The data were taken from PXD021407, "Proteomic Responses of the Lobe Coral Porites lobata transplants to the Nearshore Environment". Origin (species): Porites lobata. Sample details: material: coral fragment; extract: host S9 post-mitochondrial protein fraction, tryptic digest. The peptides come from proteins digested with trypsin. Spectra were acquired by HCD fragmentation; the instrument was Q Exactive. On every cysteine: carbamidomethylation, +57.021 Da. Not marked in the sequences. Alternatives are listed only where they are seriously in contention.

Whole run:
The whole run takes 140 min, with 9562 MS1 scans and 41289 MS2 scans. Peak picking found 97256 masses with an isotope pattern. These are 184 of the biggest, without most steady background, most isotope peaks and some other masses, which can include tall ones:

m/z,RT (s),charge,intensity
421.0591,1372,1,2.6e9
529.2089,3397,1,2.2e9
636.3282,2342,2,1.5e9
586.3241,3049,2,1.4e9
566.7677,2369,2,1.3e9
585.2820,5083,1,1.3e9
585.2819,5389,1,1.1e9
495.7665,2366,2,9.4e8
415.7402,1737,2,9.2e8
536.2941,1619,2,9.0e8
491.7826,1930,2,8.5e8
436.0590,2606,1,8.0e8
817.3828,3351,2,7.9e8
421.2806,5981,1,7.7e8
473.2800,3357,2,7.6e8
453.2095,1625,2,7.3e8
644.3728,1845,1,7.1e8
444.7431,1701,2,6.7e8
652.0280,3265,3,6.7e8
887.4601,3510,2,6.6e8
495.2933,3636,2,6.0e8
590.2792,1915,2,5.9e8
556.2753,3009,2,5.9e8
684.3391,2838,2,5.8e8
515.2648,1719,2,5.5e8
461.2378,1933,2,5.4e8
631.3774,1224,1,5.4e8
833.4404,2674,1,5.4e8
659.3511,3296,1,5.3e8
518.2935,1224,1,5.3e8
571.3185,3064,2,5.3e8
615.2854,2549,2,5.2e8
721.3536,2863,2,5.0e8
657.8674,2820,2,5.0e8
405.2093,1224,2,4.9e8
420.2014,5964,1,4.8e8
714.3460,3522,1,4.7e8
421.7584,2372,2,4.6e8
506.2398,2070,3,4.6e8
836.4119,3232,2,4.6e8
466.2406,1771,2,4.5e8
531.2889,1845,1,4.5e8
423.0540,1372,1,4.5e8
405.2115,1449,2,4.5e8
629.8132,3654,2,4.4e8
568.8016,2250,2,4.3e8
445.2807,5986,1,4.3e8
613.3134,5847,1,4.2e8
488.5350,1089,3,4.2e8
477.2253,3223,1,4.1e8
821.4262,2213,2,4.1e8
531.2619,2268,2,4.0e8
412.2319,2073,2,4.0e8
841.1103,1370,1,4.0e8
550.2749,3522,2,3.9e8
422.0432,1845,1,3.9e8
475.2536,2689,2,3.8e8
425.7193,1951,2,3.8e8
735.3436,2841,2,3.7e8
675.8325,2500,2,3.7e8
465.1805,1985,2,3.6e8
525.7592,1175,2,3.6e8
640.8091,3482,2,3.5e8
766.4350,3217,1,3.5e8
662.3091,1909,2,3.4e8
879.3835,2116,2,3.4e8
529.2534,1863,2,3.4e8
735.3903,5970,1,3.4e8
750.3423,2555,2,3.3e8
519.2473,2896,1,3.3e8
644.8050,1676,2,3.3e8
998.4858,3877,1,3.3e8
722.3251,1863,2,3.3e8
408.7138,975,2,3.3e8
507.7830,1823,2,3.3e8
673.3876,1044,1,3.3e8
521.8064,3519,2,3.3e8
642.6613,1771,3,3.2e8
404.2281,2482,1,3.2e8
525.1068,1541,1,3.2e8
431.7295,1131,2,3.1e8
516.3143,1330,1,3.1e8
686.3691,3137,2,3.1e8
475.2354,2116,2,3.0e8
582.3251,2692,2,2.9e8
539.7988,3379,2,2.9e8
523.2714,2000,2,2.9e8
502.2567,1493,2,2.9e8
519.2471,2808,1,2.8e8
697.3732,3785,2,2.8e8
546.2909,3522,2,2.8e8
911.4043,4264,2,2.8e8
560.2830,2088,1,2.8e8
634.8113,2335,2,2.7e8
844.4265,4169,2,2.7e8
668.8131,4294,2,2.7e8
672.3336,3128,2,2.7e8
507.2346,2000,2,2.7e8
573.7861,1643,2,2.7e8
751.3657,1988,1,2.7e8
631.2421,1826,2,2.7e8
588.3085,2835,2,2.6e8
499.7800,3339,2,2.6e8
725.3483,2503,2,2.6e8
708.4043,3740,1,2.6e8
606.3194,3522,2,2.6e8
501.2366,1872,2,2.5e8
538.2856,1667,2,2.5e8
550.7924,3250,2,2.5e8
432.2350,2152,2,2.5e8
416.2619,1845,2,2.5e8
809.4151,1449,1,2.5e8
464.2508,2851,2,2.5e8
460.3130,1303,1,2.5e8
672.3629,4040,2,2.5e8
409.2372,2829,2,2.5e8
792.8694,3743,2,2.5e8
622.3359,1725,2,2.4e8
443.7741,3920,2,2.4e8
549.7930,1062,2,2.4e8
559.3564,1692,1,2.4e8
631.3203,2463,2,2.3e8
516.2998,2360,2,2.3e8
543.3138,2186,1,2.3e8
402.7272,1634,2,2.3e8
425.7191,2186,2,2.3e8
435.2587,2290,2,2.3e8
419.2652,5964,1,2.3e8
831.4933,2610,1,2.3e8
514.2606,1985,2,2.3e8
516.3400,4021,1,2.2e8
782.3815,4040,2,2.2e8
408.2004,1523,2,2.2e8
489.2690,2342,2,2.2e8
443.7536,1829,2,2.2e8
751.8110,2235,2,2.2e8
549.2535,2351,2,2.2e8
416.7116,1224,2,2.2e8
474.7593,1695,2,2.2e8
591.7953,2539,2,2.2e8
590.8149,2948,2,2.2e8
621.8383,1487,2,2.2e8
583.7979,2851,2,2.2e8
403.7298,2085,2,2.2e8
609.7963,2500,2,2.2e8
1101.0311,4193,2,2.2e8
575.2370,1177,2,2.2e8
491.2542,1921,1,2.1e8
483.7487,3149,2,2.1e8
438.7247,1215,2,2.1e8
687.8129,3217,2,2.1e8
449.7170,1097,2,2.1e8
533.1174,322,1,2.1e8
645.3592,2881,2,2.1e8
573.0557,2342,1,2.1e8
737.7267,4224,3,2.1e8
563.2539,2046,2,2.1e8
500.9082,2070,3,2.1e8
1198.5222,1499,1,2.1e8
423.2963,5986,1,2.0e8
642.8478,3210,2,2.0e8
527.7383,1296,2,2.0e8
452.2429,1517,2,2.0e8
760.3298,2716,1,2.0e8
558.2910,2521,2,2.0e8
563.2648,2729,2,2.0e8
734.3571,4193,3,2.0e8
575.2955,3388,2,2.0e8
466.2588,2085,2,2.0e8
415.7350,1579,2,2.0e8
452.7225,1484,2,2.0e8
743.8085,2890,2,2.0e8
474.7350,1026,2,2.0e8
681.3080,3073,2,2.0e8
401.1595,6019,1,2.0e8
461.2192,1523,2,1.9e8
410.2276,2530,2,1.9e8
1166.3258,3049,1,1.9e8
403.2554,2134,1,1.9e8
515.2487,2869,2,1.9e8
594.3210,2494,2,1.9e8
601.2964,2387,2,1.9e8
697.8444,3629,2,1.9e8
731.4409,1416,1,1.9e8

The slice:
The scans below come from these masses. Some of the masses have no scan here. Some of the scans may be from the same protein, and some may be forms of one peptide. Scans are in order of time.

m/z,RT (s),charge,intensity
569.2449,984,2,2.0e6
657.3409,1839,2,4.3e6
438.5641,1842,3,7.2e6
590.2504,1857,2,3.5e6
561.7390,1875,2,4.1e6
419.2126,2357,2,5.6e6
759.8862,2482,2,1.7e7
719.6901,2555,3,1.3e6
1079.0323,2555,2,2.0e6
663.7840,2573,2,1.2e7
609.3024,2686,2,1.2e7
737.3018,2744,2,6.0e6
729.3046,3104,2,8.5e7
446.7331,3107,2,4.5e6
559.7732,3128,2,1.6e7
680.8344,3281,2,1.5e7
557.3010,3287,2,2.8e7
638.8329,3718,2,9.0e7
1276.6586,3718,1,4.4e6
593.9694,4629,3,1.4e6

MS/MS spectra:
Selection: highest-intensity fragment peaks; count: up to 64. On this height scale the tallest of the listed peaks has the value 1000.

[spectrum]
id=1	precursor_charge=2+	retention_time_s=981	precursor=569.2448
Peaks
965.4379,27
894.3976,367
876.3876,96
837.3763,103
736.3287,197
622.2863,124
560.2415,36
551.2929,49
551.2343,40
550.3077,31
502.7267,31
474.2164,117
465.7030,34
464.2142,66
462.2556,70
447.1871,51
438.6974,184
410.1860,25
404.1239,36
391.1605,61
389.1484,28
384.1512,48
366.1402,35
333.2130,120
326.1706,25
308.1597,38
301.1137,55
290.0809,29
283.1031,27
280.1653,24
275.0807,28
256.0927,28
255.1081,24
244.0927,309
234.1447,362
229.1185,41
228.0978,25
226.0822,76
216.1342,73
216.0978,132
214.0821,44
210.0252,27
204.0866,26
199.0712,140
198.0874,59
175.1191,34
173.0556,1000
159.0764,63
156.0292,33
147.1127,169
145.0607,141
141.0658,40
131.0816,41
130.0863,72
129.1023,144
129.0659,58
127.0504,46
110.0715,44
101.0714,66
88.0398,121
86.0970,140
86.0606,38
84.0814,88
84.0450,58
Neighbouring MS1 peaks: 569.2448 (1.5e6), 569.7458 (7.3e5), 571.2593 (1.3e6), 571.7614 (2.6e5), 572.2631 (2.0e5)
Assigned peaks:
mz,ion
147.11,y1
234.14,y2
333.21,y3
462.26,y4
622.29,y5
736.33,y6
837.38,y7
894.40,y8
965.44,y9
173.06,b2
244.09,b3
301.11,b4
129.10,y1-H2O
130.09,y1-NH3
216.13,y2-H2O
410.19,y7-H2O 2+
876.39,y8-H2O
438.70,y8-H2O 2+
474.22,y9-H2O 2+
502.73,y10-H2O 2+
226.08,b3-H2O
283.10,b4-H2O
384.15,b5-H2O
88.04,a1
145.06,a2
216.10,a3
560.24,precursor-H2O 2+
101.07,internal GA-CO
129.07,internal GA
131.08,internal GT-CO
141.07,internal GT-H2O
159.08,internal GT
229.12,internal EV
275.08,internal NC
290.08,internal CE
389.15,internal CEV
404.12,internal NCE
84.05,immonium E-H2O
84.08,immonium K-NH3
Plausible peptides:
* DGAGTNCEVSK (confidence 99%)
From: Tetratricopeptide repeat protein 38 (PLOB_00037230, A0ABN8S7Y0)

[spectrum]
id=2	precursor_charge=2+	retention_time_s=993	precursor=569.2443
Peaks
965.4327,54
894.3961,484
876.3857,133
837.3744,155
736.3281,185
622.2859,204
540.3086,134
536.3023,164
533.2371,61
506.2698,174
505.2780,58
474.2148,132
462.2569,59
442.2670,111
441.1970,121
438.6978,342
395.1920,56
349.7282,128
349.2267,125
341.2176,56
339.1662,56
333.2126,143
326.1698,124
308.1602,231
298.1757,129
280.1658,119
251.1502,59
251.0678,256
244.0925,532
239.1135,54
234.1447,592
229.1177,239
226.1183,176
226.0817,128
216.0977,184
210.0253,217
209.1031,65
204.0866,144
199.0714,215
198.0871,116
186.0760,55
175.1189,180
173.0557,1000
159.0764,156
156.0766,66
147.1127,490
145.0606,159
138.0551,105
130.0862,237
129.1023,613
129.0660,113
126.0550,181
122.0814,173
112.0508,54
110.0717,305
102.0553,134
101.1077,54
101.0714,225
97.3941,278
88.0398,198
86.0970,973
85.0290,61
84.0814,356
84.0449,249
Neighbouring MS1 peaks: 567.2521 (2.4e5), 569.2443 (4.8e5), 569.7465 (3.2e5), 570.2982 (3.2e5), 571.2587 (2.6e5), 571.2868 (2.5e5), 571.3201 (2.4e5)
The same precursor as scan 1 and at about the same time. Recurring here: scan 1's y2, y3, y4, y5, y6, y7, y8 and y9.
Assigned peaks:
mz,ion
147.11,y1
234.14,y2
333.21,y3
462.26,y4
622.29,y5
736.33,y6
837.37,y7
894.40,y8
965.43,y9
173.06,b2
244.09,b3
129.10,y1-H2O
130.09,y1-NH3
876.39,y8-H2O
438.70,y8-H2O 2+
474.21,y9-H2O 2+
226.08,b3-H2O
88.04,a1
145.06,a2
216.10,a3
101.07,internal GA-CO
129.07,internal GA
159.08,internal GT
229.12,internal EV
84.04,immonium E-H2O
84.08,immonium K-NH3
101.11,immonium K
102.06,immonium E
Plausible peptides:
* DGAGTNCEVSK (confidence 99%)
From: Tetratricopeptide repeat protein 38 (PLOB_00037230, A0ABN8S7Y0)

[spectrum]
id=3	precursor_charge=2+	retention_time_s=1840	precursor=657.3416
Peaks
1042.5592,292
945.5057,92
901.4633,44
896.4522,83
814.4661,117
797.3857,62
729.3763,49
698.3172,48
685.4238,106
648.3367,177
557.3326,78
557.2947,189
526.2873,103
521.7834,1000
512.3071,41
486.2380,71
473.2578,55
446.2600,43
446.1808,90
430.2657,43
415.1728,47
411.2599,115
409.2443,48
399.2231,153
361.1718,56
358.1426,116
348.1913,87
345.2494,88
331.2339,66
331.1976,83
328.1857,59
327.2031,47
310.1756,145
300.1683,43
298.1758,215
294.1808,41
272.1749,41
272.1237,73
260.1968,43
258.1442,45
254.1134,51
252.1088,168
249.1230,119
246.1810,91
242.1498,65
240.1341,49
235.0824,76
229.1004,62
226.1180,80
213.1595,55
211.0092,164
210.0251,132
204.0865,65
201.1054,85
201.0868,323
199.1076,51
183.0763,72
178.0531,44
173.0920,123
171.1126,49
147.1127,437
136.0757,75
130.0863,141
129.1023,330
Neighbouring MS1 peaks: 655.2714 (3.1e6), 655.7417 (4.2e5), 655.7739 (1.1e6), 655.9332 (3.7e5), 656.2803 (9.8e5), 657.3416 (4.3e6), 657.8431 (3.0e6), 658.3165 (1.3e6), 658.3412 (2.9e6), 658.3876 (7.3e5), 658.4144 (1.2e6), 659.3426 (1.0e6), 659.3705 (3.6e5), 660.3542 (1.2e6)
Assigned peaks:
mz,ion
147.11,y1
246.18,y2
345.25,y3
557.33,y5
685.42,y6
814.47,y7
945.51,y8
473.26,y8 2+
1042.56,y9
521.78,y9 2+
201.09,b2
272.12,b3
129.10,y1-H2O
130.09,y1-NH3
399.22,y7-NH3 2+
183.08,b2-H2O
254.11,b3-H2O
173.09,a2
648.34,precursor-H2O 2+
201.11,internal PM-CO
229.10,internal PM
240.13,internal AAP
258.14,internal EK
358.14,internal PME
486.24,internal PMEK
698.32,internal PMEKPD
Plausible peptides:
* EAAPMEKPDVVK (confidence 99%)
From: 40S ribosomal protein S15 (PLOB_00005687, A0ABN8QFR5)

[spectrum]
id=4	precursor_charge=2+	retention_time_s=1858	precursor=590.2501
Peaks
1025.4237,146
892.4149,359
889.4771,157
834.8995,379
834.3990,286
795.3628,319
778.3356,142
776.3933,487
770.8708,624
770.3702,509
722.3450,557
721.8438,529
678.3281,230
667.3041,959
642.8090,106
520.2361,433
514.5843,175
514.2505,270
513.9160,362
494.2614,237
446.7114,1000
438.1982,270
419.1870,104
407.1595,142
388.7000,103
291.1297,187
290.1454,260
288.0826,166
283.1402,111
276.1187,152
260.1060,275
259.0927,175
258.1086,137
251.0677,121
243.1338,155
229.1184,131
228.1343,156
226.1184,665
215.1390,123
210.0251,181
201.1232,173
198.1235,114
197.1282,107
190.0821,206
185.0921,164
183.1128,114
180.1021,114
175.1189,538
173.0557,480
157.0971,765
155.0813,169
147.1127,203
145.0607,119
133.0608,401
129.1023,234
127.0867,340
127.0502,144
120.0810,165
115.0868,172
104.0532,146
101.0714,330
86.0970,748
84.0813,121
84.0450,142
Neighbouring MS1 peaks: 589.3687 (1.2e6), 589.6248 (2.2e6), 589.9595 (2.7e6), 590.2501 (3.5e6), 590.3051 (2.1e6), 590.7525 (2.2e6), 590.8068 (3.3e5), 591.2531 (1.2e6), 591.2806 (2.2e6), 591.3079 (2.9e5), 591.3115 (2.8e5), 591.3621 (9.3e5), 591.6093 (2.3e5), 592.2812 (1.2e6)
Assigned peaks:
mz,ion
175.12,y1
290.15,y2
419.19,y3
520.24,y4
667.30,y5
795.36,y6
892.41,y7
446.71,y7 2+
173.06,b2
288.08,b3
778.34,y6-NH3
438.20,y7-NH3 2+
145.06,a2
84.05,immonium E-H2O
101.07,immonium Q
120.08,immonium F
Plausible peptides:
* GDDPQFTEDR (confidence 99%)
From: a variant or close relative of EF-hand domain-containing protein (PLOB_00045306, A0ABN8PLS8)

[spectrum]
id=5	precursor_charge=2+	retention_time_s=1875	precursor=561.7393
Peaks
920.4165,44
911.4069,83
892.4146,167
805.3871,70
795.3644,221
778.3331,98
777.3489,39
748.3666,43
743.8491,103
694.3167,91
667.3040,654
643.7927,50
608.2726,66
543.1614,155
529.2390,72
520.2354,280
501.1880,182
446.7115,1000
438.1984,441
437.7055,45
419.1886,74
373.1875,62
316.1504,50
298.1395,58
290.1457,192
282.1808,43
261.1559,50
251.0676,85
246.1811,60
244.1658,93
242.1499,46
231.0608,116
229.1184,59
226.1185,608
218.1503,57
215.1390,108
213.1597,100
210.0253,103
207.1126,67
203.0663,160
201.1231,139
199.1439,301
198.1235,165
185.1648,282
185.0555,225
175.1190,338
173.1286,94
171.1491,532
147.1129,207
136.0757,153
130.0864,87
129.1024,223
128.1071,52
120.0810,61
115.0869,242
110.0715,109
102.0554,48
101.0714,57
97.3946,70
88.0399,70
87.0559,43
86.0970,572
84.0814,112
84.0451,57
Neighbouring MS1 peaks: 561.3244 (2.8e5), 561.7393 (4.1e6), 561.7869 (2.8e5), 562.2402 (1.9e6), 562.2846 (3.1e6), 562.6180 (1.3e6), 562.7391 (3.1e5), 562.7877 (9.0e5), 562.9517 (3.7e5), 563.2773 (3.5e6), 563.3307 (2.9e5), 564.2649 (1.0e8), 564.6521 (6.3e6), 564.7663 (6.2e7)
Relative to scan 4, the neutral mass is about 57.02 Da lighter. Recurring here: that scan's y1, y2, y3, y4, y5, y6, y7 and y7 2+. Shifted by that mass: scan 4's b3 to 231.06 (b2 here).
Assigned peaks:
mz,ion
175.12,y1
290.15,y2
419.19,y3
520.24,y4
667.30,y5
795.36,y6
892.41,y7
446.71,y7 2+
231.06,b2
777.35,y6-H2O
778.33,y6-NH3
437.71,y7-H2O 2+
438.20,y7-NH3 2+
88.04,a1
203.07,a2
373.19,internal PQF
84.05,immonium E-H2O
101.07,immonium Q
102.06,immonium E
120.08,immonium F
Plausible peptides:
* DDPQFTEDR (confidence 99%)
From: a variant or close relative of EF-hand domain-containing protein (PLOB_00045306, A0ABN8PLS8)

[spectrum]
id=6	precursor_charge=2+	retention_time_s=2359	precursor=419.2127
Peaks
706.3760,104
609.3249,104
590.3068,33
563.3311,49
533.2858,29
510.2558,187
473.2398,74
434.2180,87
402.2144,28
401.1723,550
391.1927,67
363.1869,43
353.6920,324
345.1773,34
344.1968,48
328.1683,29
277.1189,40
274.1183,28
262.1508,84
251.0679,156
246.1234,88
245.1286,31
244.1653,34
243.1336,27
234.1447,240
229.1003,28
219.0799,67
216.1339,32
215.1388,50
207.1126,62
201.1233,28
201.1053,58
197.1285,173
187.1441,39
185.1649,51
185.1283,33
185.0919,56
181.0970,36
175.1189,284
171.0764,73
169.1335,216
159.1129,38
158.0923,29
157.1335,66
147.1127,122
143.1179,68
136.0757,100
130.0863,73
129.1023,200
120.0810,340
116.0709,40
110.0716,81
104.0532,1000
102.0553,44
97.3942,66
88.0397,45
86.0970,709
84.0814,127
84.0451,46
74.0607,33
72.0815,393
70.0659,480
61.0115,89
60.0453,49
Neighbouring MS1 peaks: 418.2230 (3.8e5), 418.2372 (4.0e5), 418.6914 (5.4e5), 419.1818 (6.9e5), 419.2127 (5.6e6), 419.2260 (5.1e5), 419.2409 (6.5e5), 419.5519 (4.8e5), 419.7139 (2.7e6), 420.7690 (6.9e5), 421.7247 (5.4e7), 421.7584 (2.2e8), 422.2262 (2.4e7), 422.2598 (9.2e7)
Assigned peaks:
mz,ion
147.11,y1
234.14,y2
363.19,y3
510.26,y4
609.32,y5
706.38,y6
353.69,y6 2+
229.10,b2
328.17,b3
129.10,y1-H2O
130.09,y1-NH3
216.13,y2-H2O
345.18,y3-H2O
201.11,a2
169.13,internal PV-CO
197.13,internal PV
277.12,internal FE
344.20,internal PVF
473.24,internal PVFE
60.05,immonium S
70.07,immonium P
72.08,immonium V
84.05,immonium E-H2O
84.08,immonium K-NH3
102.06,immonium E
104.05,immonium M
120.08,immonium F
Plausible peptides:
* MPVFESK (confidence 99%)
From: AP-1 complex subunit gamma (PLOB_00008449, A0ABN8NBZ3)

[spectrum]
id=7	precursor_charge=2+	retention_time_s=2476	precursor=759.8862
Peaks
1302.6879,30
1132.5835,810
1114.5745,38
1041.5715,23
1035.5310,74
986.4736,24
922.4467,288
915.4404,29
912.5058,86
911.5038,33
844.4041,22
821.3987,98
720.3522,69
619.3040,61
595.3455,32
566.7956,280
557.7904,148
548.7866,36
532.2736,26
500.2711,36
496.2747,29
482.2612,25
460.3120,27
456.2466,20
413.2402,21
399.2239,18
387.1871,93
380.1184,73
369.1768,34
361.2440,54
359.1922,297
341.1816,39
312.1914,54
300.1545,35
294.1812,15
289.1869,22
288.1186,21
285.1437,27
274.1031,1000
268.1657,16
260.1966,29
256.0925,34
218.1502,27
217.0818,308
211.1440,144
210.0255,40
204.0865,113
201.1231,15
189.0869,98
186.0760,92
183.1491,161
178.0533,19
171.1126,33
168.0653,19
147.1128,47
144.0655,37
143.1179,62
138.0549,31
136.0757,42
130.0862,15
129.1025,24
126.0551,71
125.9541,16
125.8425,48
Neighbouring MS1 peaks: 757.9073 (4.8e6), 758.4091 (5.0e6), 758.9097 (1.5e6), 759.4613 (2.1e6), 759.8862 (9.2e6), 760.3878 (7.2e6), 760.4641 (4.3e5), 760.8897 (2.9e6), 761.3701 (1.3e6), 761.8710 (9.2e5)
Assigned peaks: no ion series assigned
Plausible peptides: no confident match

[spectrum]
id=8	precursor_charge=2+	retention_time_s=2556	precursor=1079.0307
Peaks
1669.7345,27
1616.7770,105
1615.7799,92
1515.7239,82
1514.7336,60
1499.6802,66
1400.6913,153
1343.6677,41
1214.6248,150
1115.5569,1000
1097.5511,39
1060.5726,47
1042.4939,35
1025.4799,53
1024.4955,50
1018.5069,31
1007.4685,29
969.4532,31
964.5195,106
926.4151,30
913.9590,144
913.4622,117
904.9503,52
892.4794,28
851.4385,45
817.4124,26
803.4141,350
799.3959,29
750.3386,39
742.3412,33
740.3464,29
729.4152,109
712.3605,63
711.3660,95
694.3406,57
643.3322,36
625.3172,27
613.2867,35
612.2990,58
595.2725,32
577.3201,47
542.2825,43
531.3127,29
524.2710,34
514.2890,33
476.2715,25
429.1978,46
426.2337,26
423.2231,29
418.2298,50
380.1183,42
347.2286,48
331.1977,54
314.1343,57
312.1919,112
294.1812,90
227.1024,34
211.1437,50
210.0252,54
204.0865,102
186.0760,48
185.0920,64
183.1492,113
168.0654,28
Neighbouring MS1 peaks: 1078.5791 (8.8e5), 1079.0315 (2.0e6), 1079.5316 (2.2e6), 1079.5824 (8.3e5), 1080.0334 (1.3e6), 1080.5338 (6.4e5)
Assigned peaks:
mz,ion
347.23,y3
476.27,y4
577.32,y5
803.41,y7
1018.51,y9
1115.56,y10
1214.62,y11
1343.67,y12
1400.69,y13
1514.73,y14
1615.78,y15
913.46,y17 2+
429.20,b4
542.28,b5
643.33,b6
1097.55,y10-H2O
799.40,y15-H2O 2+
904.95,y17-NH3 2+
185.09,b2-H2O
314.13,b3-H2O
524.27,b5-H2O
625.32,b6-H2O
740.35,b7-NH3
926.42,b9-NH3
1024.50,b10-H2O
1025.48,b10-NH3
514.29,a5
183.15,internal PI-CO
211.14,internal PI
227.10,internal EP
294.18,internal PIT-H2O
312.19,internal PIT
426.23,internal PITN
612.30,internal PITNGE
913.96,y17 2+ iso1
1515.72,y14 iso1
1616.78,y15 iso1
Plausible peptides:
* TTEPITNGEVPSQPETETVK (confidence 99%)
From: AP-1 complex subunit gamma (PLOB_00008449, A0ABN8NBZ3)

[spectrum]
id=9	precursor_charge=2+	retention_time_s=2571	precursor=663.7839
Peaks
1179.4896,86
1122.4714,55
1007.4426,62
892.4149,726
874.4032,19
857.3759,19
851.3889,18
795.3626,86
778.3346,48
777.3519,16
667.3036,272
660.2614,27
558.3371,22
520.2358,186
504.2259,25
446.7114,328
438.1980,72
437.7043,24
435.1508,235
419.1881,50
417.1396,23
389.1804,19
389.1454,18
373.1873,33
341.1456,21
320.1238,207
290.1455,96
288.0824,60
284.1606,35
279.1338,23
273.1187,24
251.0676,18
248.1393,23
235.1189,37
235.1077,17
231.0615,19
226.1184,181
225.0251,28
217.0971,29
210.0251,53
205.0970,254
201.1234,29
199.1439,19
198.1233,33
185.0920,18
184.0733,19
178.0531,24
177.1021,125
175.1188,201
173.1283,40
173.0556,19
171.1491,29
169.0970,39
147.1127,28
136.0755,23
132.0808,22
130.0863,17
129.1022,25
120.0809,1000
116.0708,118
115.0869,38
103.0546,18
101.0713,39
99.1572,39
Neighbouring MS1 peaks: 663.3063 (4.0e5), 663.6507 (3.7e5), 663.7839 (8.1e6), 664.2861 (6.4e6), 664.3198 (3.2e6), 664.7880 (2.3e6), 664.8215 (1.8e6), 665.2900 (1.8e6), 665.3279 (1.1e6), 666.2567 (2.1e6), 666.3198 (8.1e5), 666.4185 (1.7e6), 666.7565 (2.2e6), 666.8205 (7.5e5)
Relative to scan 4, the neutral mass is about 147.07 Da heavier. The peaks in common include scan 4's y1, y2, y3, y4, y5, y6, y7 and y7 2+. Shifted by that mass: that scan's b2 to 320.12 (b3 here), b3 to 435.15 (b4 here).
Assigned peaks:
mz,ion
175.12,y1
290.15,y2
419.19,y3
520.24,y4
667.30,y5
795.36,y6
892.41,y7
446.71,y7 2+
1007.44,y8
504.23,y8 2+
1122.47,y9
1179.49,y10
205.10,b2
320.12,b3
435.15,b4
660.26,b6
273.12,y2-NH3
777.35,y6-H2O
778.33,y6-NH3
389.18,y6-H2O 2+
874.40,y7-H2O
437.70,y7-H2O 2+
438.20,y7-NH3 2+
417.14,b4-H2O
177.10,a2
173.06,internal GD
198.12,internal PQ-CO
226.12,internal PQ
231.06,internal DD
288.08,internal GDD
341.15,internal DPQ
373.19,internal PQF
101.07,immonium Q
120.08,immonium F
Plausible peptides:
* FGDDPQFTEDR (confidence 99%)
From: a variant or close relative of EF-hand domain-containing protein (PLOB_00045306, A0ABN8PLS8)

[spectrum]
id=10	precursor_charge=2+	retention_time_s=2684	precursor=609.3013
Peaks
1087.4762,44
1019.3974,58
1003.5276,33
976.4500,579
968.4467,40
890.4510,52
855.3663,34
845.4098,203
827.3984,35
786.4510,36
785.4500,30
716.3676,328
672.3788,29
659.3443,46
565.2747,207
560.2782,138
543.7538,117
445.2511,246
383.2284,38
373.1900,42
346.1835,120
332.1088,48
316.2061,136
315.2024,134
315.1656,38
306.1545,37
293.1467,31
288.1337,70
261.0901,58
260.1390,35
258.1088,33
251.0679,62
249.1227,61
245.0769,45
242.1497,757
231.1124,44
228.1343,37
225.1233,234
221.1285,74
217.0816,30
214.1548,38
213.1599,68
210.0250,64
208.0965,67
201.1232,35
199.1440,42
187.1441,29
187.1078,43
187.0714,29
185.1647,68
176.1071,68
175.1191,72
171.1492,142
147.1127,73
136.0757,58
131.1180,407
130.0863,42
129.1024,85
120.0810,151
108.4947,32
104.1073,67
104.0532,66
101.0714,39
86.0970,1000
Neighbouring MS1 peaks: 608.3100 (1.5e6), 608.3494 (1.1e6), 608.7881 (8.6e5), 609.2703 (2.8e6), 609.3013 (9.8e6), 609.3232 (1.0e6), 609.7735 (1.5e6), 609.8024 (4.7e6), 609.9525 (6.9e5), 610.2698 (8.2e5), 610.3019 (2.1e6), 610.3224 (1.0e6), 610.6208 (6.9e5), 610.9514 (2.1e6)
Assigned peaks:
mz,ion
175.12,y1
346.18,y3
445.25,y4
560.28,y5
659.34,y6
716.37,y7
845.41,y8
976.45,y9
242.15,b2
373.19,b3
827.40,y8-H2O
1087.48,y10-NH3
543.75,y10-H2O 2+
225.12,b2-NH3
214.15,a2
187.07,internal EG
261.09,internal ME
86.10,immonium L/I
101.07,immonium Q
104.05,immonium M
Plausible peptides:
* LQMEGVDVGNR (confidence 99%)
From: Tetratricopeptide repeat protein 38 (PLOB_00037230, A0ABN8S7Y0)

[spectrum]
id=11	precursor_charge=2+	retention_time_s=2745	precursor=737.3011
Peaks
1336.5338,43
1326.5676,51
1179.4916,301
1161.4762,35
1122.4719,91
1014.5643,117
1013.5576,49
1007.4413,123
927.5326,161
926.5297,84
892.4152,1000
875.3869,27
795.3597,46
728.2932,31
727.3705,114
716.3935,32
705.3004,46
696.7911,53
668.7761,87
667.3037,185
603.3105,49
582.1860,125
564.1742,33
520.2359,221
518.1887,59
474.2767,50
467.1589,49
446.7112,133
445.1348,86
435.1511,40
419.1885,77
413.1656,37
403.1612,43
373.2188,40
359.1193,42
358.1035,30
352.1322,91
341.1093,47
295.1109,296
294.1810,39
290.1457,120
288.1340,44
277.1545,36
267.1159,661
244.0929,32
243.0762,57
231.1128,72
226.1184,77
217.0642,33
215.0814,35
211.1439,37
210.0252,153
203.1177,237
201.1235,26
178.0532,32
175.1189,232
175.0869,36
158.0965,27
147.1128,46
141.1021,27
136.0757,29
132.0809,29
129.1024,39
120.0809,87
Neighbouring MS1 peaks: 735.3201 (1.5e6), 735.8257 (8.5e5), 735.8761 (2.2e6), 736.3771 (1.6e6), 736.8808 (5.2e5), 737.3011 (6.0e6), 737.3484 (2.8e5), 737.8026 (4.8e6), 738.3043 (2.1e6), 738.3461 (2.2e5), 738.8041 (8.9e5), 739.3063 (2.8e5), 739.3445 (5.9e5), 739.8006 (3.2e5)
Relative to scan 9, the neutral mass is about 147.03 Da heavier. Recurring here: that scan's y4, y5, y6, y7, y7 2+, y8, y9 and y10. Shifted by that mass: that scan's b2 to 352.13 (b3 here), b3 to 467.16 (b4 here), b4 to 582.19 (b5 here).
Assigned peaks:
mz,ion
175.12,y1
290.15,y2
419.19,y3
520.24,y4
667.30,y5
795.36,y6
892.42,y7
446.71,y7 2+
1007.44,y8
1122.47,y9
1179.49,y10
1326.57,y11
295.11,b2
352.13,b3
467.16,b4
582.19,b5
875.39,y7-NH3
1161.48,y10-H2O
231.11,b2-CH4SO
288.13,b3-CH4SO
403.16,b4-CH4SO
518.19,b5-CH4SO
564.17,b5-H2O
267.12,a2
705.30,precursor-CH4SO 2+
728.29,precursor-H2O 2+
226.12,internal PQ
435.15,internal FGDD
120.08,immonium F
Plausible peptides:
* M(ox)FGDDPQFTEDR (confidence 99%)
From: a variant or close relative of EF-hand domain-containing protein (PLOB_00045306, A0ABN8PLS8)

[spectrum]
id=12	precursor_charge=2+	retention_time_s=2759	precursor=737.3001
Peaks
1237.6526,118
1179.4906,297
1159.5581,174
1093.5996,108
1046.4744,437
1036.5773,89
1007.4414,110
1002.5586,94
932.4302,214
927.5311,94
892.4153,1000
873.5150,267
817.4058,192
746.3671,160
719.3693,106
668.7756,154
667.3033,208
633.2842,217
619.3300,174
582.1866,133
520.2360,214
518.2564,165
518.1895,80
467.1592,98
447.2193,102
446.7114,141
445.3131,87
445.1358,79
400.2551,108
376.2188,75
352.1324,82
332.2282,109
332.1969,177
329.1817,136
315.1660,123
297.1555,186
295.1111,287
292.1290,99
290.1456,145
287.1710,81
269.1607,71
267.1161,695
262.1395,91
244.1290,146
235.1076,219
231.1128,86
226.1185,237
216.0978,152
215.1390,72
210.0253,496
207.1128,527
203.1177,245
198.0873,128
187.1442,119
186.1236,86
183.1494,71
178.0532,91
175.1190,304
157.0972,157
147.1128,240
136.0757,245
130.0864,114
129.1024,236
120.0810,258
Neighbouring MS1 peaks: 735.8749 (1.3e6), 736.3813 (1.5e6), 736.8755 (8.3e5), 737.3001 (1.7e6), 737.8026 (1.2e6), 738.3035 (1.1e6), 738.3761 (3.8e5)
The same precursor as scan 11 and at about the same time. Shared peaks include scan 11's y1, y2, y4, y5, y7, y7 2+, y8 and y10.
Assigned peaks:
mz,ion
175.12,y1
290.15,y2
520.24,y4
667.30,y5
892.42,y7
446.71,y7 2+
1007.44,y8
1179.49,y10
295.11,b2
352.13,b3
467.16,b4
582.19,b5
231.11,b2-CH4SO
518.19,b5-CH4SO
267.12,a2
120.08,immonium F
Plausible peptides:
* M(ox)FGDDPQFTEDR (confidence 99%)
From: a variant or close relative of EF-hand domain-containing protein (PLOB_00045306, A0ABN8PLS8)

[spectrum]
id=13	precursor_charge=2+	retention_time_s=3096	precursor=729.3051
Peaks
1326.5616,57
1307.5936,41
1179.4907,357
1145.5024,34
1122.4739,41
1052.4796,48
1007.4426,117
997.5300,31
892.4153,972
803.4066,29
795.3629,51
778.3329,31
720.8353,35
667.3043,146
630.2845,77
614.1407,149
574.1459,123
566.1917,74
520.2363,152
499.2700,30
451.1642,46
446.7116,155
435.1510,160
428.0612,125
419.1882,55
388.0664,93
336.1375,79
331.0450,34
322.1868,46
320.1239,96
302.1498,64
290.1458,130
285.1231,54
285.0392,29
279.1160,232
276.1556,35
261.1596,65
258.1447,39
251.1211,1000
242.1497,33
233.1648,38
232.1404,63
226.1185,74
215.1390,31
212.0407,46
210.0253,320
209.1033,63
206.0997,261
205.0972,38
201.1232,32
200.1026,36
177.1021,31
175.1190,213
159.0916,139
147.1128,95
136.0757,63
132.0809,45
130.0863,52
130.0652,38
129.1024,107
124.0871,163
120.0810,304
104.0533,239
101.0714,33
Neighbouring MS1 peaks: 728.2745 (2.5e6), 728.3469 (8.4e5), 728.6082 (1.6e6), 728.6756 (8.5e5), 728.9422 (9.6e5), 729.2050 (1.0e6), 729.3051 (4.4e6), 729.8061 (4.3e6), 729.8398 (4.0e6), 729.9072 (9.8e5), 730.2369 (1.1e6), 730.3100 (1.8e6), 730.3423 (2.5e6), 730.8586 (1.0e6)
Compared with scan 12, this peptide measures about 15.99 Da lighter. The peaks in common include that scan's y1, y2, y4, y5, y7, y7 2+, y8 and y10. Moved by the same mass: scan 12's b2 to 279.12, b3 to 336.14, b4 to 451.16, b5 to 566.19.
Assigned peaks:
mz,ion
175.12,y1
290.15,y2
419.19,y3
520.24,y4
667.30,y5
795.36,y6
892.42,y7
446.71,y7 2+
1007.44,y8
1122.47,y9
1179.49,y10
1326.56,y11
279.12,b2
336.14,b3
451.16,b4
566.19,b5
778.33,y6-NH3
251.12,a2
177.10,internal FG-CO
205.10,internal FG
226.12,internal PQ
320.12,internal FGD
435.15,internal FGDD
101.07,immonium Q
104.05,immonium M
120.08,immonium F
Plausible peptides:
* MFGDDPQFTEDR (confidence 99%)
From: a variant or close relative of EF-hand domain-containing protein (PLOB_00045306, A0ABN8PLS8)

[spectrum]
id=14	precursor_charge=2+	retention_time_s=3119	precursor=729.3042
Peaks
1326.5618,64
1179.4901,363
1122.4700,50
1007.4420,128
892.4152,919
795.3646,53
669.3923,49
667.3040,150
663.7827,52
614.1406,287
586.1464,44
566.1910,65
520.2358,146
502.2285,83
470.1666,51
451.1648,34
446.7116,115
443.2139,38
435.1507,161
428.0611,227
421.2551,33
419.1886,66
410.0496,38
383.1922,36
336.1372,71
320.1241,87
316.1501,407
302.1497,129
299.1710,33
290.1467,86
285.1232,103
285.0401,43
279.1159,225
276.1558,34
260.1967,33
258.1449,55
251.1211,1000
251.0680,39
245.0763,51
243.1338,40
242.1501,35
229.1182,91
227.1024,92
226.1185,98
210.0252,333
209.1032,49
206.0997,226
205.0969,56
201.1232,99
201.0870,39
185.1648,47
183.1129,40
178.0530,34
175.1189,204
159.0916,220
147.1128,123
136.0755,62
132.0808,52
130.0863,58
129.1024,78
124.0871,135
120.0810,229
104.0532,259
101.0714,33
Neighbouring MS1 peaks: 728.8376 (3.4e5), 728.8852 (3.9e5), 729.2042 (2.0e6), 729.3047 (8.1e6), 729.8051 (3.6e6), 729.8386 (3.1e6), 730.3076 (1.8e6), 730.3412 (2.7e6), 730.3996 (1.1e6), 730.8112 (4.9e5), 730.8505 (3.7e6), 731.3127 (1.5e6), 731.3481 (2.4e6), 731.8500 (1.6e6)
The same precursor as scan 13 and at about the same time. Recurring here: that scan's y5, y6, y7, y7 2+, y8, y9, y10 and y11.
Assigned peaks:
mz,ion
175.12,y1
290.15,y2
419.19,y3
520.24,y4
667.30,y5
795.36,y6
892.42,y7
446.71,y7 2+
1007.44,y8
1122.47,y9
1179.49,y10
1326.56,y11
663.78,y11 2+
279.12,b2
336.14,b3
451.16,b4
566.19,b5
502.23,y4-H2O
251.12,a2
205.10,internal FG
226.12,internal PQ
245.08,internal ED
320.12,internal FGD
435.15,internal FGDD
101.07,immonium Q
104.05,immonium M
120.08,immonium F
Plausible peptides:
* MFGDDPQFTEDR (confidence 99%)
From: a variant or close relative of EF-hand domain-containing protein (PLOB_00045306, A0ABN8PLS8)

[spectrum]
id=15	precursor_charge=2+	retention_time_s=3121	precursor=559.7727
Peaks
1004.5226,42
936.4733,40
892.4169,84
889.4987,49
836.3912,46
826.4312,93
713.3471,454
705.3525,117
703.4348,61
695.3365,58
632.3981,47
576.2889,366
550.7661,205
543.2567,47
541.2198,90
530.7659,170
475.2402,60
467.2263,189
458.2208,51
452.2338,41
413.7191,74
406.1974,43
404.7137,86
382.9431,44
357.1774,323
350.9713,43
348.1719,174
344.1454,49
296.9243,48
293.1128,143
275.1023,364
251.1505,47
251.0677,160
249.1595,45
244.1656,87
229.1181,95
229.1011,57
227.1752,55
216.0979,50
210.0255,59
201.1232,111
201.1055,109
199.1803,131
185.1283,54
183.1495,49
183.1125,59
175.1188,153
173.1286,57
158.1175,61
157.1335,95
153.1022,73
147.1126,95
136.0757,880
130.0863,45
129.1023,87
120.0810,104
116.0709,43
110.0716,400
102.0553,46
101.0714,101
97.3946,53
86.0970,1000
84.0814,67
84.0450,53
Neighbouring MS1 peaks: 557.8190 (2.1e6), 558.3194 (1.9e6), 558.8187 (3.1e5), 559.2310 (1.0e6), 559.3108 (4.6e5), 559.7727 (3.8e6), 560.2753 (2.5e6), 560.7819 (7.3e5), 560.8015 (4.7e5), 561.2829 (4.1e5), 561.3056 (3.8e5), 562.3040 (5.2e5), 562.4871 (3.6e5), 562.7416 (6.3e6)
Assigned peaks:
mz,ion
175.12,y1
475.24,y3
576.29,y4
713.35,y5
357.18,y5 2+
826.43,y6
413.72,y6 2+
293.11,b2
406.20,b3
543.26,b4
695.34,y5-H2O
348.17,y5-H2O 2+
404.71,y6-H2O 2+
275.10,b2-H2O
102.06,a1
550.77,precursor-H2O 2+
216.10,internal TN
251.15,internal LH
86.10,immonium L/I
110.07,immonium H
136.08,immonium Y
Plausible peptides:
* (ac)-SYLHTNWR (confidence 99%)
From: Tetratricopeptide repeat protein 38 (PLOB_00037230, A0ABN8S7Y0)

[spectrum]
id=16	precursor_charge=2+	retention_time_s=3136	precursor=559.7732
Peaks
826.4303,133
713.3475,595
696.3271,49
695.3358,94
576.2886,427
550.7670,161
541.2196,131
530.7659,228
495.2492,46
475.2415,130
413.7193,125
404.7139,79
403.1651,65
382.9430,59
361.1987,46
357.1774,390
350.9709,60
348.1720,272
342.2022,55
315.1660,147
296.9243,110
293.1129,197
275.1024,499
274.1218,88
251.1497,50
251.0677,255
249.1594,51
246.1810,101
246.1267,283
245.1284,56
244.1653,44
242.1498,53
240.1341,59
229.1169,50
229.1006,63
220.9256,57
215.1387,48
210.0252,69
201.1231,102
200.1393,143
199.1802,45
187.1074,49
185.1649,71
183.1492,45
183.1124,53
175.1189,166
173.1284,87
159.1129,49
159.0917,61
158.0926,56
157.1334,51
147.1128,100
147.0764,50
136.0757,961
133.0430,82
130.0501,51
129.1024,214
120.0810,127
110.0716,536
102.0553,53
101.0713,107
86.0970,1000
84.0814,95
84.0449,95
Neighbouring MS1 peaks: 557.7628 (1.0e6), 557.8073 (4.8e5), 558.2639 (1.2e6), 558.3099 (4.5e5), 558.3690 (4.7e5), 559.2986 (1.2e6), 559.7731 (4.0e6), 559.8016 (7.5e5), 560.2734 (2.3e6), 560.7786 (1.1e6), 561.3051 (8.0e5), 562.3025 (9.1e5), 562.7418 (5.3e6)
Same precursor as scan 15 and at about the same time. Shared peaks include that scan's b2, y1, y3, y4, y5, y5 2+, y6 and y6 2+.
Assigned peaks:
mz,ion
175.12,y1
361.20,y2
475.24,y3
576.29,y4
713.35,y5
357.18,y5 2+
826.43,y6
413.72,y6 2+
495.25,y7 2+
130.05,b1
293.11,b2
158.09,y1-NH3
695.34,y5-H2O
696.33,y5-NH3
348.17,y5-H2O 2+
404.71,y6-H2O 2+
275.10,b2-H2O
102.06,a1
550.77,precursor-H2O 2+
251.15,internal LH
86.10,immonium L/I
110.07,immonium H
136.08,immonium Y
159.09,immonium W
Plausible peptides:
* (ac)-SYLHTNWR (confidence 99%)
From: Tetratricopeptide repeat protein 38 (PLOB_00037230, A0ABN8S7Y0)

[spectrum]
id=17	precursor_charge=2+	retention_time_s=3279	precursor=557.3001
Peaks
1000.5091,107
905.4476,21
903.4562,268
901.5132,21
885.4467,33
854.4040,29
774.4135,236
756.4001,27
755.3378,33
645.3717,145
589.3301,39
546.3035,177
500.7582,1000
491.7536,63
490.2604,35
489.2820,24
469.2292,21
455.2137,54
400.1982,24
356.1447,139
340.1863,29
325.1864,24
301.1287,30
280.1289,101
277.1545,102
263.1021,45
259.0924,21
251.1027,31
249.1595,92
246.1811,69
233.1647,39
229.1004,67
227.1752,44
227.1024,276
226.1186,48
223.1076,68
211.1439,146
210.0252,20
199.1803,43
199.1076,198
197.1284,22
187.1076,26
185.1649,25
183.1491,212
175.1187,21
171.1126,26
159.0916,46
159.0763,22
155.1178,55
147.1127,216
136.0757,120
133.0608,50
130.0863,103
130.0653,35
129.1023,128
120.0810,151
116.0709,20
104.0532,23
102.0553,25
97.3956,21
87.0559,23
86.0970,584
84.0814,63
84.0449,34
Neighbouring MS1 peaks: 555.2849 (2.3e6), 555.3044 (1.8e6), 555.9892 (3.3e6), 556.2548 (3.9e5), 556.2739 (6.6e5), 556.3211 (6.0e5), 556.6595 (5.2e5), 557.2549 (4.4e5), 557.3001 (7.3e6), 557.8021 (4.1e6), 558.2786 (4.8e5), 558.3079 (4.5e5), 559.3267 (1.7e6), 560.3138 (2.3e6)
Assigned peaks:
mz,ion
147.11,y1
246.18,y2
489.28,y4
546.30,y5
645.37,y6
774.41,y7
903.46,y8
1000.51,y9
500.76,y9 2+
211.14,b2
340.19,b3
469.23,b4
129.10,y1-H2O
130.09,y1-NH3
756.40,y7-H2O
885.45,y8-H2O
491.75,y9-H2O 2+
183.15,a2
199.11,internal PE-CO
227.10,internal PE
259.09,internal EE
301.13,internal GGW
356.14,internal PEE
400.20,internal VGGW
455.21,internal PEEV
84.04,immonium E-H2O
84.08,immonium K-NH3
86.10,immonium L/I
102.06,immonium E
159.09,immonium W
Plausible peptides:
* LPEEVGGWVK (confidence 99%)
From: a variant or close relative of EF-hand domain-containing protein (PLOB_00045306, A0ABN8PLS8)

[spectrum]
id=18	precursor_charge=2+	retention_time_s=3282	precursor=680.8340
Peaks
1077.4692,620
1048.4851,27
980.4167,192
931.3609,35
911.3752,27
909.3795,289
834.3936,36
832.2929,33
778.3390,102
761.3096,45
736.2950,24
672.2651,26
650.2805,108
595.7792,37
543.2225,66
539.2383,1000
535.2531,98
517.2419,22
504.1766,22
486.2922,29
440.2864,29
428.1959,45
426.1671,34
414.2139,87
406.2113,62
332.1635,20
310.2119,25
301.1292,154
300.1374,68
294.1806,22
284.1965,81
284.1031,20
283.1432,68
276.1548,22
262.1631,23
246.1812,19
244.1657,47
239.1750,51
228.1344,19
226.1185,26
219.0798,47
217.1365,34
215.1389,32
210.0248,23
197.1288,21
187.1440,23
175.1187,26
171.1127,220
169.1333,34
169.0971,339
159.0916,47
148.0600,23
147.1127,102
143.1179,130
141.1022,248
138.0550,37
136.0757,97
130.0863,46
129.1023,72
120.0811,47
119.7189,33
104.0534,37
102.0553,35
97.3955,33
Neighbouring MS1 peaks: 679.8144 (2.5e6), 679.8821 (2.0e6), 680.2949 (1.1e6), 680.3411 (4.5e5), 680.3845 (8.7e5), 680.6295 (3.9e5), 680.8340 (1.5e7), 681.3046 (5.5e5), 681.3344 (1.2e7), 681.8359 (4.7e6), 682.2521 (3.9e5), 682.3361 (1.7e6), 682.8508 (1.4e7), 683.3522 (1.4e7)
Assigned peaks:
mz,ion
147.11,y1
246.18,y2
406.21,y3
535.25,y4
650.28,y5
778.34,y6
909.38,y7
980.42,y8
1077.47,y9
539.24,y9 2+
595.78,y10 2+
171.11,b2
284.20,b3
129.10,y1-H2O
130.09,y1-NH3
517.24,y4-H2O
761.31,y6-NH3
143.12,a2
141.10,internal PA-CO
169.10,internal PA
300.14,internal PAM
428.20,internal PAMQ
504.18,internal MQDE
543.22,internal PAMQD
672.27,internal PAMQDE
102.06,immonium E
104.05,immonium M
Plausible peptides:
* GLIPAMQDECVK (confidence 99%)
From: a variant or close relative of EF-hand domain-containing protein (PLOB_00045306, A0ABN8PLS8)

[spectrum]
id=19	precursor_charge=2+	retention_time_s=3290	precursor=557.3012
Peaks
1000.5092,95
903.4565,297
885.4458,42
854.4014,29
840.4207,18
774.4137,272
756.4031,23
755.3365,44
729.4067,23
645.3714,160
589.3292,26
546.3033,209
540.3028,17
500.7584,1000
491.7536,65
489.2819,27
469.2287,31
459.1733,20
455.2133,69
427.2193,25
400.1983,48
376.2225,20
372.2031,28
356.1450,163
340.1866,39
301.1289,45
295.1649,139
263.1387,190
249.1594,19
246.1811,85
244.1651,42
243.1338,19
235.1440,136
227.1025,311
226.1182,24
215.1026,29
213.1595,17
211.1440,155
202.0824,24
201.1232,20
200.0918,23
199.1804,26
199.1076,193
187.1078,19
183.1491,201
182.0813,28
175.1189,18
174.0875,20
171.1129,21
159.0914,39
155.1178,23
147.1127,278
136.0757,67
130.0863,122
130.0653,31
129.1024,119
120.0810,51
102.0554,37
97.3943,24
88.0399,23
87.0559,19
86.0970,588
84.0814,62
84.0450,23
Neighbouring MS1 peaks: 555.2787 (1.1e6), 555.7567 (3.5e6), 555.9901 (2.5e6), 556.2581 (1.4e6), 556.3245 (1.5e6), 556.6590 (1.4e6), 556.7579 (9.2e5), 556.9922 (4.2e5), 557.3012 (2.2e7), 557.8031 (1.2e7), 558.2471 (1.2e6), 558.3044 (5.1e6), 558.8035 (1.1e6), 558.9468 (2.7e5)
Same precursor as scan 17 and at about the same time. Shared peaks include that scan's y2, y4, y5, y6, y7, y8, y9 and y9 2+.
Assigned peaks:
mz,ion
147.11,y1
246.18,y2
489.28,y4
546.30,y5
645.37,y6
774.41,y7
903.46,y8
1000.51,y9
500.76,y9 2+
211.14,b2
340.19,b3
469.23,b4
129.10,y1-H2O
130.09,y1-NH3
756.40,y7-H2O
885.45,y8-H2O
491.75,y9-H2O 2+
183.15,a2
199.11,internal PE-CO
227.10,internal PE
301.13,internal GGW
356.15,internal PEE
400.20,internal VGGW
455.21,internal PEEV
84.05,immonium E-H2O
84.08,immonium K-NH3
86.10,immonium L/I
102.06,immonium E
159.09,immonium W
Plausible peptides:
* LPEEVGGWVK (confidence 99%)
From: a variant or close relative of EF-hand domain-containing protein (PLOB_00045306, A0ABN8PLS8)

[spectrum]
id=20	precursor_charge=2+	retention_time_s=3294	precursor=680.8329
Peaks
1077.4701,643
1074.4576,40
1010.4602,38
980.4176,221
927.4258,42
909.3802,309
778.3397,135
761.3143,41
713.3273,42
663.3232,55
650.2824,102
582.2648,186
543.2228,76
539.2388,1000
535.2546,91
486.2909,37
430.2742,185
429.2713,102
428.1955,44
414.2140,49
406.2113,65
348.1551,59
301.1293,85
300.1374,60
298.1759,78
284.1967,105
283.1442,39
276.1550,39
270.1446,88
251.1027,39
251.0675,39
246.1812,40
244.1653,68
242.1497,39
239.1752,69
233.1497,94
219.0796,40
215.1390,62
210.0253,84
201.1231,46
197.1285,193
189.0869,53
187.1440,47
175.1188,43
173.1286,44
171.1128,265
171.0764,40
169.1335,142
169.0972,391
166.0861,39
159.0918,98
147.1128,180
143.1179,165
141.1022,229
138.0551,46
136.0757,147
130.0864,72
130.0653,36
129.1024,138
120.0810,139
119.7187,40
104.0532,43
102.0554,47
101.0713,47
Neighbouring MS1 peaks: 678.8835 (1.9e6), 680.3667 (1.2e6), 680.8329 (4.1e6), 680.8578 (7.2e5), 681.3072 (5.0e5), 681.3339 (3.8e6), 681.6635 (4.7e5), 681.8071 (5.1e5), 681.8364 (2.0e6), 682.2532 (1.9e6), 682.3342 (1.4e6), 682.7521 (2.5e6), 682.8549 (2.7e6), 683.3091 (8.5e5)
Same precursor as scan 18 and at about the same time. Shared peaks include that scan's y3, y4, y5, y6, y7, y8, y9 and y9 2+.
Assigned peaks:
mz,ion
147.11,y1
246.18,y2
406.21,y3
535.25,y4
650.28,y5
778.34,y6
909.38,y7
980.42,y8
1077.47,y9
539.24,y9 2+
171.11,b2
284.20,b3
129.10,y1-H2O
130.09,y1-NH3
761.31,y6-NH3
143.12,a2
141.10,internal PA-CO
169.10,internal PA
300.14,internal PAM
428.20,internal PAMQ
543.22,internal PAMQD
101.07,immonium Q
102.06,immonium E
104.05,immonium M
Plausible peptides:
* GLIPAMQDECVK (confidence 99%)
From: a variant or close relative of EF-hand domain-containing protein (PLOB_00045306, A0ABN8PLS8)

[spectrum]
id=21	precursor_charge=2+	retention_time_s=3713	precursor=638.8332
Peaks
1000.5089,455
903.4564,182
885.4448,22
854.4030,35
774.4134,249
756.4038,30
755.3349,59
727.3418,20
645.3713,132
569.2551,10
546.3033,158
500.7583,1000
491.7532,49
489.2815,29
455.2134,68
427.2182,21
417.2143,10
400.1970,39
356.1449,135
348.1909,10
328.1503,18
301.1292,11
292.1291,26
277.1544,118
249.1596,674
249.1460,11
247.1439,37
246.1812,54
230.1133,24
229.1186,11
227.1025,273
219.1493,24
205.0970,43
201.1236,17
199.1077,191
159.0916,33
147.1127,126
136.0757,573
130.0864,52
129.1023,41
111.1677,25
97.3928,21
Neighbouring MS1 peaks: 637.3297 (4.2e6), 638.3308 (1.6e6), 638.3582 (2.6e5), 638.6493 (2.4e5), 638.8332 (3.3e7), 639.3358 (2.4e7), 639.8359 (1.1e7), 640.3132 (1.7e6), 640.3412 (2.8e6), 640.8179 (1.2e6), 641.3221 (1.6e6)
Compared with scan 19, the neutral mass is about 163.06 Da heavier. Shared peaks include scan 19's y2, y4, y5, y6, y7, y8, y9 and y9 2+.
Assigned peaks:
mz,ion
147.11,y1
246.18,y2
489.28,y4
546.30,y5
645.37,y6
774.41,y7
903.46,y8
1000.51,y9
500.76,y9 2+
277.15,b2
129.10,y1-H2O
130.09,y1-NH3
756.40,y7-H2O
885.44,y8-H2O
491.75,y9-H2O 2+
249.16,a2
199.11,internal PE-CO
201.12,internal EV-CO
227.10,internal PE
229.12,internal EV
301.13,internal GGW
356.14,internal PEE
400.20,internal VGGW
455.21,internal PEEV
569.26,internal PEEVGG
136.08,immonium Y
159.09,immonium W
Plausible peptides:
* YLPEEVGGWVK (confidence 99%)
From: a variant or close relative of EF-hand domain-containing protein (PLOB_00045306, A0ABN8PLS8)

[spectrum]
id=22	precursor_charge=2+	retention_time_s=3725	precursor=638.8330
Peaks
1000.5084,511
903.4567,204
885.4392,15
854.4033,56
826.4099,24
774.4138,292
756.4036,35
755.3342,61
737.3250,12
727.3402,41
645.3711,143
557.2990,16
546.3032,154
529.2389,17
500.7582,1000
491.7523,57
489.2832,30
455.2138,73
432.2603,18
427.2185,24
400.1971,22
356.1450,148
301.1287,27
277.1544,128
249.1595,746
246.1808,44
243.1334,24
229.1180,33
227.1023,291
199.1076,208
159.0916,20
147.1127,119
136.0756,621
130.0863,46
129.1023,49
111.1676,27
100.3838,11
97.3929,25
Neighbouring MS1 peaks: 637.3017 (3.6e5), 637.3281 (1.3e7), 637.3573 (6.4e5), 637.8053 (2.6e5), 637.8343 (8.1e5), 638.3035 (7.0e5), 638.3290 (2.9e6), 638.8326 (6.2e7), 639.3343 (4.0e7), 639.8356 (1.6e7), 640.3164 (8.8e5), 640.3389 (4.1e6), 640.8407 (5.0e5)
Same precursor as scan 21 and at about the same time. Recurring here: scan 21's y2, y4, y5, y6, y7, y8, y9 and y9 2+.
Assigned peaks:
mz,ion
147.11,y1
246.18,y2
432.26,y3
489.28,y4
546.30,y5
645.37,y6
774.41,y7
903.46,y8
1000.51,y9
500.76,y9 2+
557.30,y10 2+
277.15,b2
129.10,y1-H2O
130.09,y1-NH3
756.40,y7-H2O
885.44,y8-H2O
491.75,y9-H2O 2+
249.16,a2
199.11,internal PE-CO
227.10,internal PE
229.12,internal EV
301.13,internal GGW
356.15,internal PEE
400.20,internal VGGW
455.21,internal PEEV
136.08,immonium Y
159.09,immonium W
Plausible peptides:
* YLPEEVGGWVK (confidence 99%)
From: a variant or close relative of EF-hand domain-containing protein (PLOB_00045306, A0ABN8PLS8)

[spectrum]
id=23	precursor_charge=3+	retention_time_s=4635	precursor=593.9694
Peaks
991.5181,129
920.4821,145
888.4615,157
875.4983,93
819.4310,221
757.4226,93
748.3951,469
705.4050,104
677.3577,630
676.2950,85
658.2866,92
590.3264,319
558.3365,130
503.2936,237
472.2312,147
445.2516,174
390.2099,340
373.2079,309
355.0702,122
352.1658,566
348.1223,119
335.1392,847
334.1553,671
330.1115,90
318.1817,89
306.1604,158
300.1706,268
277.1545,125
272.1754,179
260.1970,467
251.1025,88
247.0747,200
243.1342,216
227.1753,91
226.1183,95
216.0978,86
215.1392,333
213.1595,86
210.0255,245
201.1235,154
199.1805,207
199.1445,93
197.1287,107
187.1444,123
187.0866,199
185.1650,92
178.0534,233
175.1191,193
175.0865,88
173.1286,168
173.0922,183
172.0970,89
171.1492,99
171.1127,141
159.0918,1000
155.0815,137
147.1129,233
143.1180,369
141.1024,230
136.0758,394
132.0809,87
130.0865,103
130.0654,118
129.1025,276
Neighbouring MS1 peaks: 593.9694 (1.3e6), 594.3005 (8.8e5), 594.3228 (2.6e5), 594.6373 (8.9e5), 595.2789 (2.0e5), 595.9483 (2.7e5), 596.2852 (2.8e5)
Assigned peaks:
mz,ion
175.12,y1
390.21,y3
503.29,y4
590.33,y5
677.36,y6
748.40,y7
819.43,y8
920.48,y9
991.52,y10
247.07,b2
348.12,b3
676.30,b6
330.11,b3-H2O
658.29,b6-H2O
373.21,internal SLAT
Plausible peptides:
* MDTLQSLATAASSITNR (confidence 99%)
From: Tetratricopeptide repeat protein 38 (PLOB_00037230, A0ABN8S7Y0)

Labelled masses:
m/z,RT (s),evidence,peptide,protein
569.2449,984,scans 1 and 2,DGAGTNCEVSK,Tetratricopeptide repeat protein 38 (A0ABN8S7Y0)
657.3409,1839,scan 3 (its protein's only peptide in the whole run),EAAPMEKPDVVK,40S ribosomal protein S15 (A0ABN8QFR5) (rests on one peptide)
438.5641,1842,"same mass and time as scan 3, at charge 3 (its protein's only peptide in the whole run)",EAAPMEKPDVVK,40S ribosomal protein S15 (A0ABN8QFR5) (rests on one peptide)
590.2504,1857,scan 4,GDDPQFTEDR,a variant or close relative of EF-hand domain-containing protein (A0ABN8PLS8)
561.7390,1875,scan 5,DDPQFTEDR,a variant or close relative of EF-hand domain-containing protein (A0ABN8PLS8)
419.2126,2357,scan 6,MPVFESK,AP-1 complex subunit gamma (A0ABN8NBZ3)
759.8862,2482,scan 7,unassigned,-
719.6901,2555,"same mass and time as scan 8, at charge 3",TTEPITNGEVPSQPETETVK,AP-1 complex subunit gamma (A0ABN8NBZ3)
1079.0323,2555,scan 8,TTEPITNGEVPSQPETETVK,AP-1 complex subunit gamma (A0ABN8NBZ3)
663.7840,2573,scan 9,FGDDPQFTEDR,a variant or close relative of EF-hand domain-containing protein (A0ABN8PLS8)
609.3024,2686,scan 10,LQMEGVDVGNR,Tetratricopeptide repeat protein 38 (A0ABN8S7Y0)
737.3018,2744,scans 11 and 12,M(ox)FGDDPQFTEDR,a variant or close relative of EF-hand domain-containing protein (A0ABN8PLS8)
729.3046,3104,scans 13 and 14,MFGDDPQFTEDR,a variant or close relative of EF-hand domain-containing protein (A0ABN8PLS8)
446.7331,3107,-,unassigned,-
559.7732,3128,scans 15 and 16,(ac)-SYLHTNWR,Tetratricopeptide repeat protein 38 (A0ABN8S7Y0)
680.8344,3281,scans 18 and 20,GLIPAMQDECVK,a variant or close relative of EF-hand domain-containing protein (A0ABN8PLS8)
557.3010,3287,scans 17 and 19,LPEEVGGWVK,a variant or close relative of EF-hand domain-containing protein (A0ABN8PLS8)
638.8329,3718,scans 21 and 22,YLPEEVGGWVK,a variant or close relative of EF-hand domain-containing protein (A0ABN8PLS8)
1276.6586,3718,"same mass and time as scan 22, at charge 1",YLPEEVGGWVK,a variant or close relative of EF-hand domain-containing protein (A0ABN8PLS8)
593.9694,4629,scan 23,MDTLQSLATAASSITNR,Tetratricopeptide repeat protein 38 (A0ABN8S7Y0)

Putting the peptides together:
- Scans 1, 2, 10, 15, 16 and 23: 4 peptides of Tetratricopeptide repeat protein 38 (PLOB_00037230, A0ABN8S7Y0). These scans cover residues 2-9, 94-110, 328-338 and 388-398 of its 493 residues.
- Scans 4, 5, 9, 11, 12, 13, 14, 17, 18, 19, 20, 21 and 22: 7 peptides of EF-hand domain-containing protein (PLOB_00045306, A0ABN8PLS8) or of its close relatives.
- Scans 6 and 8: 2 peptides of AP-1 complex subunit gamma (PLOB_00008449, A0ABN8NBZ3). These scans cover residues 678-704 of its 935 residues.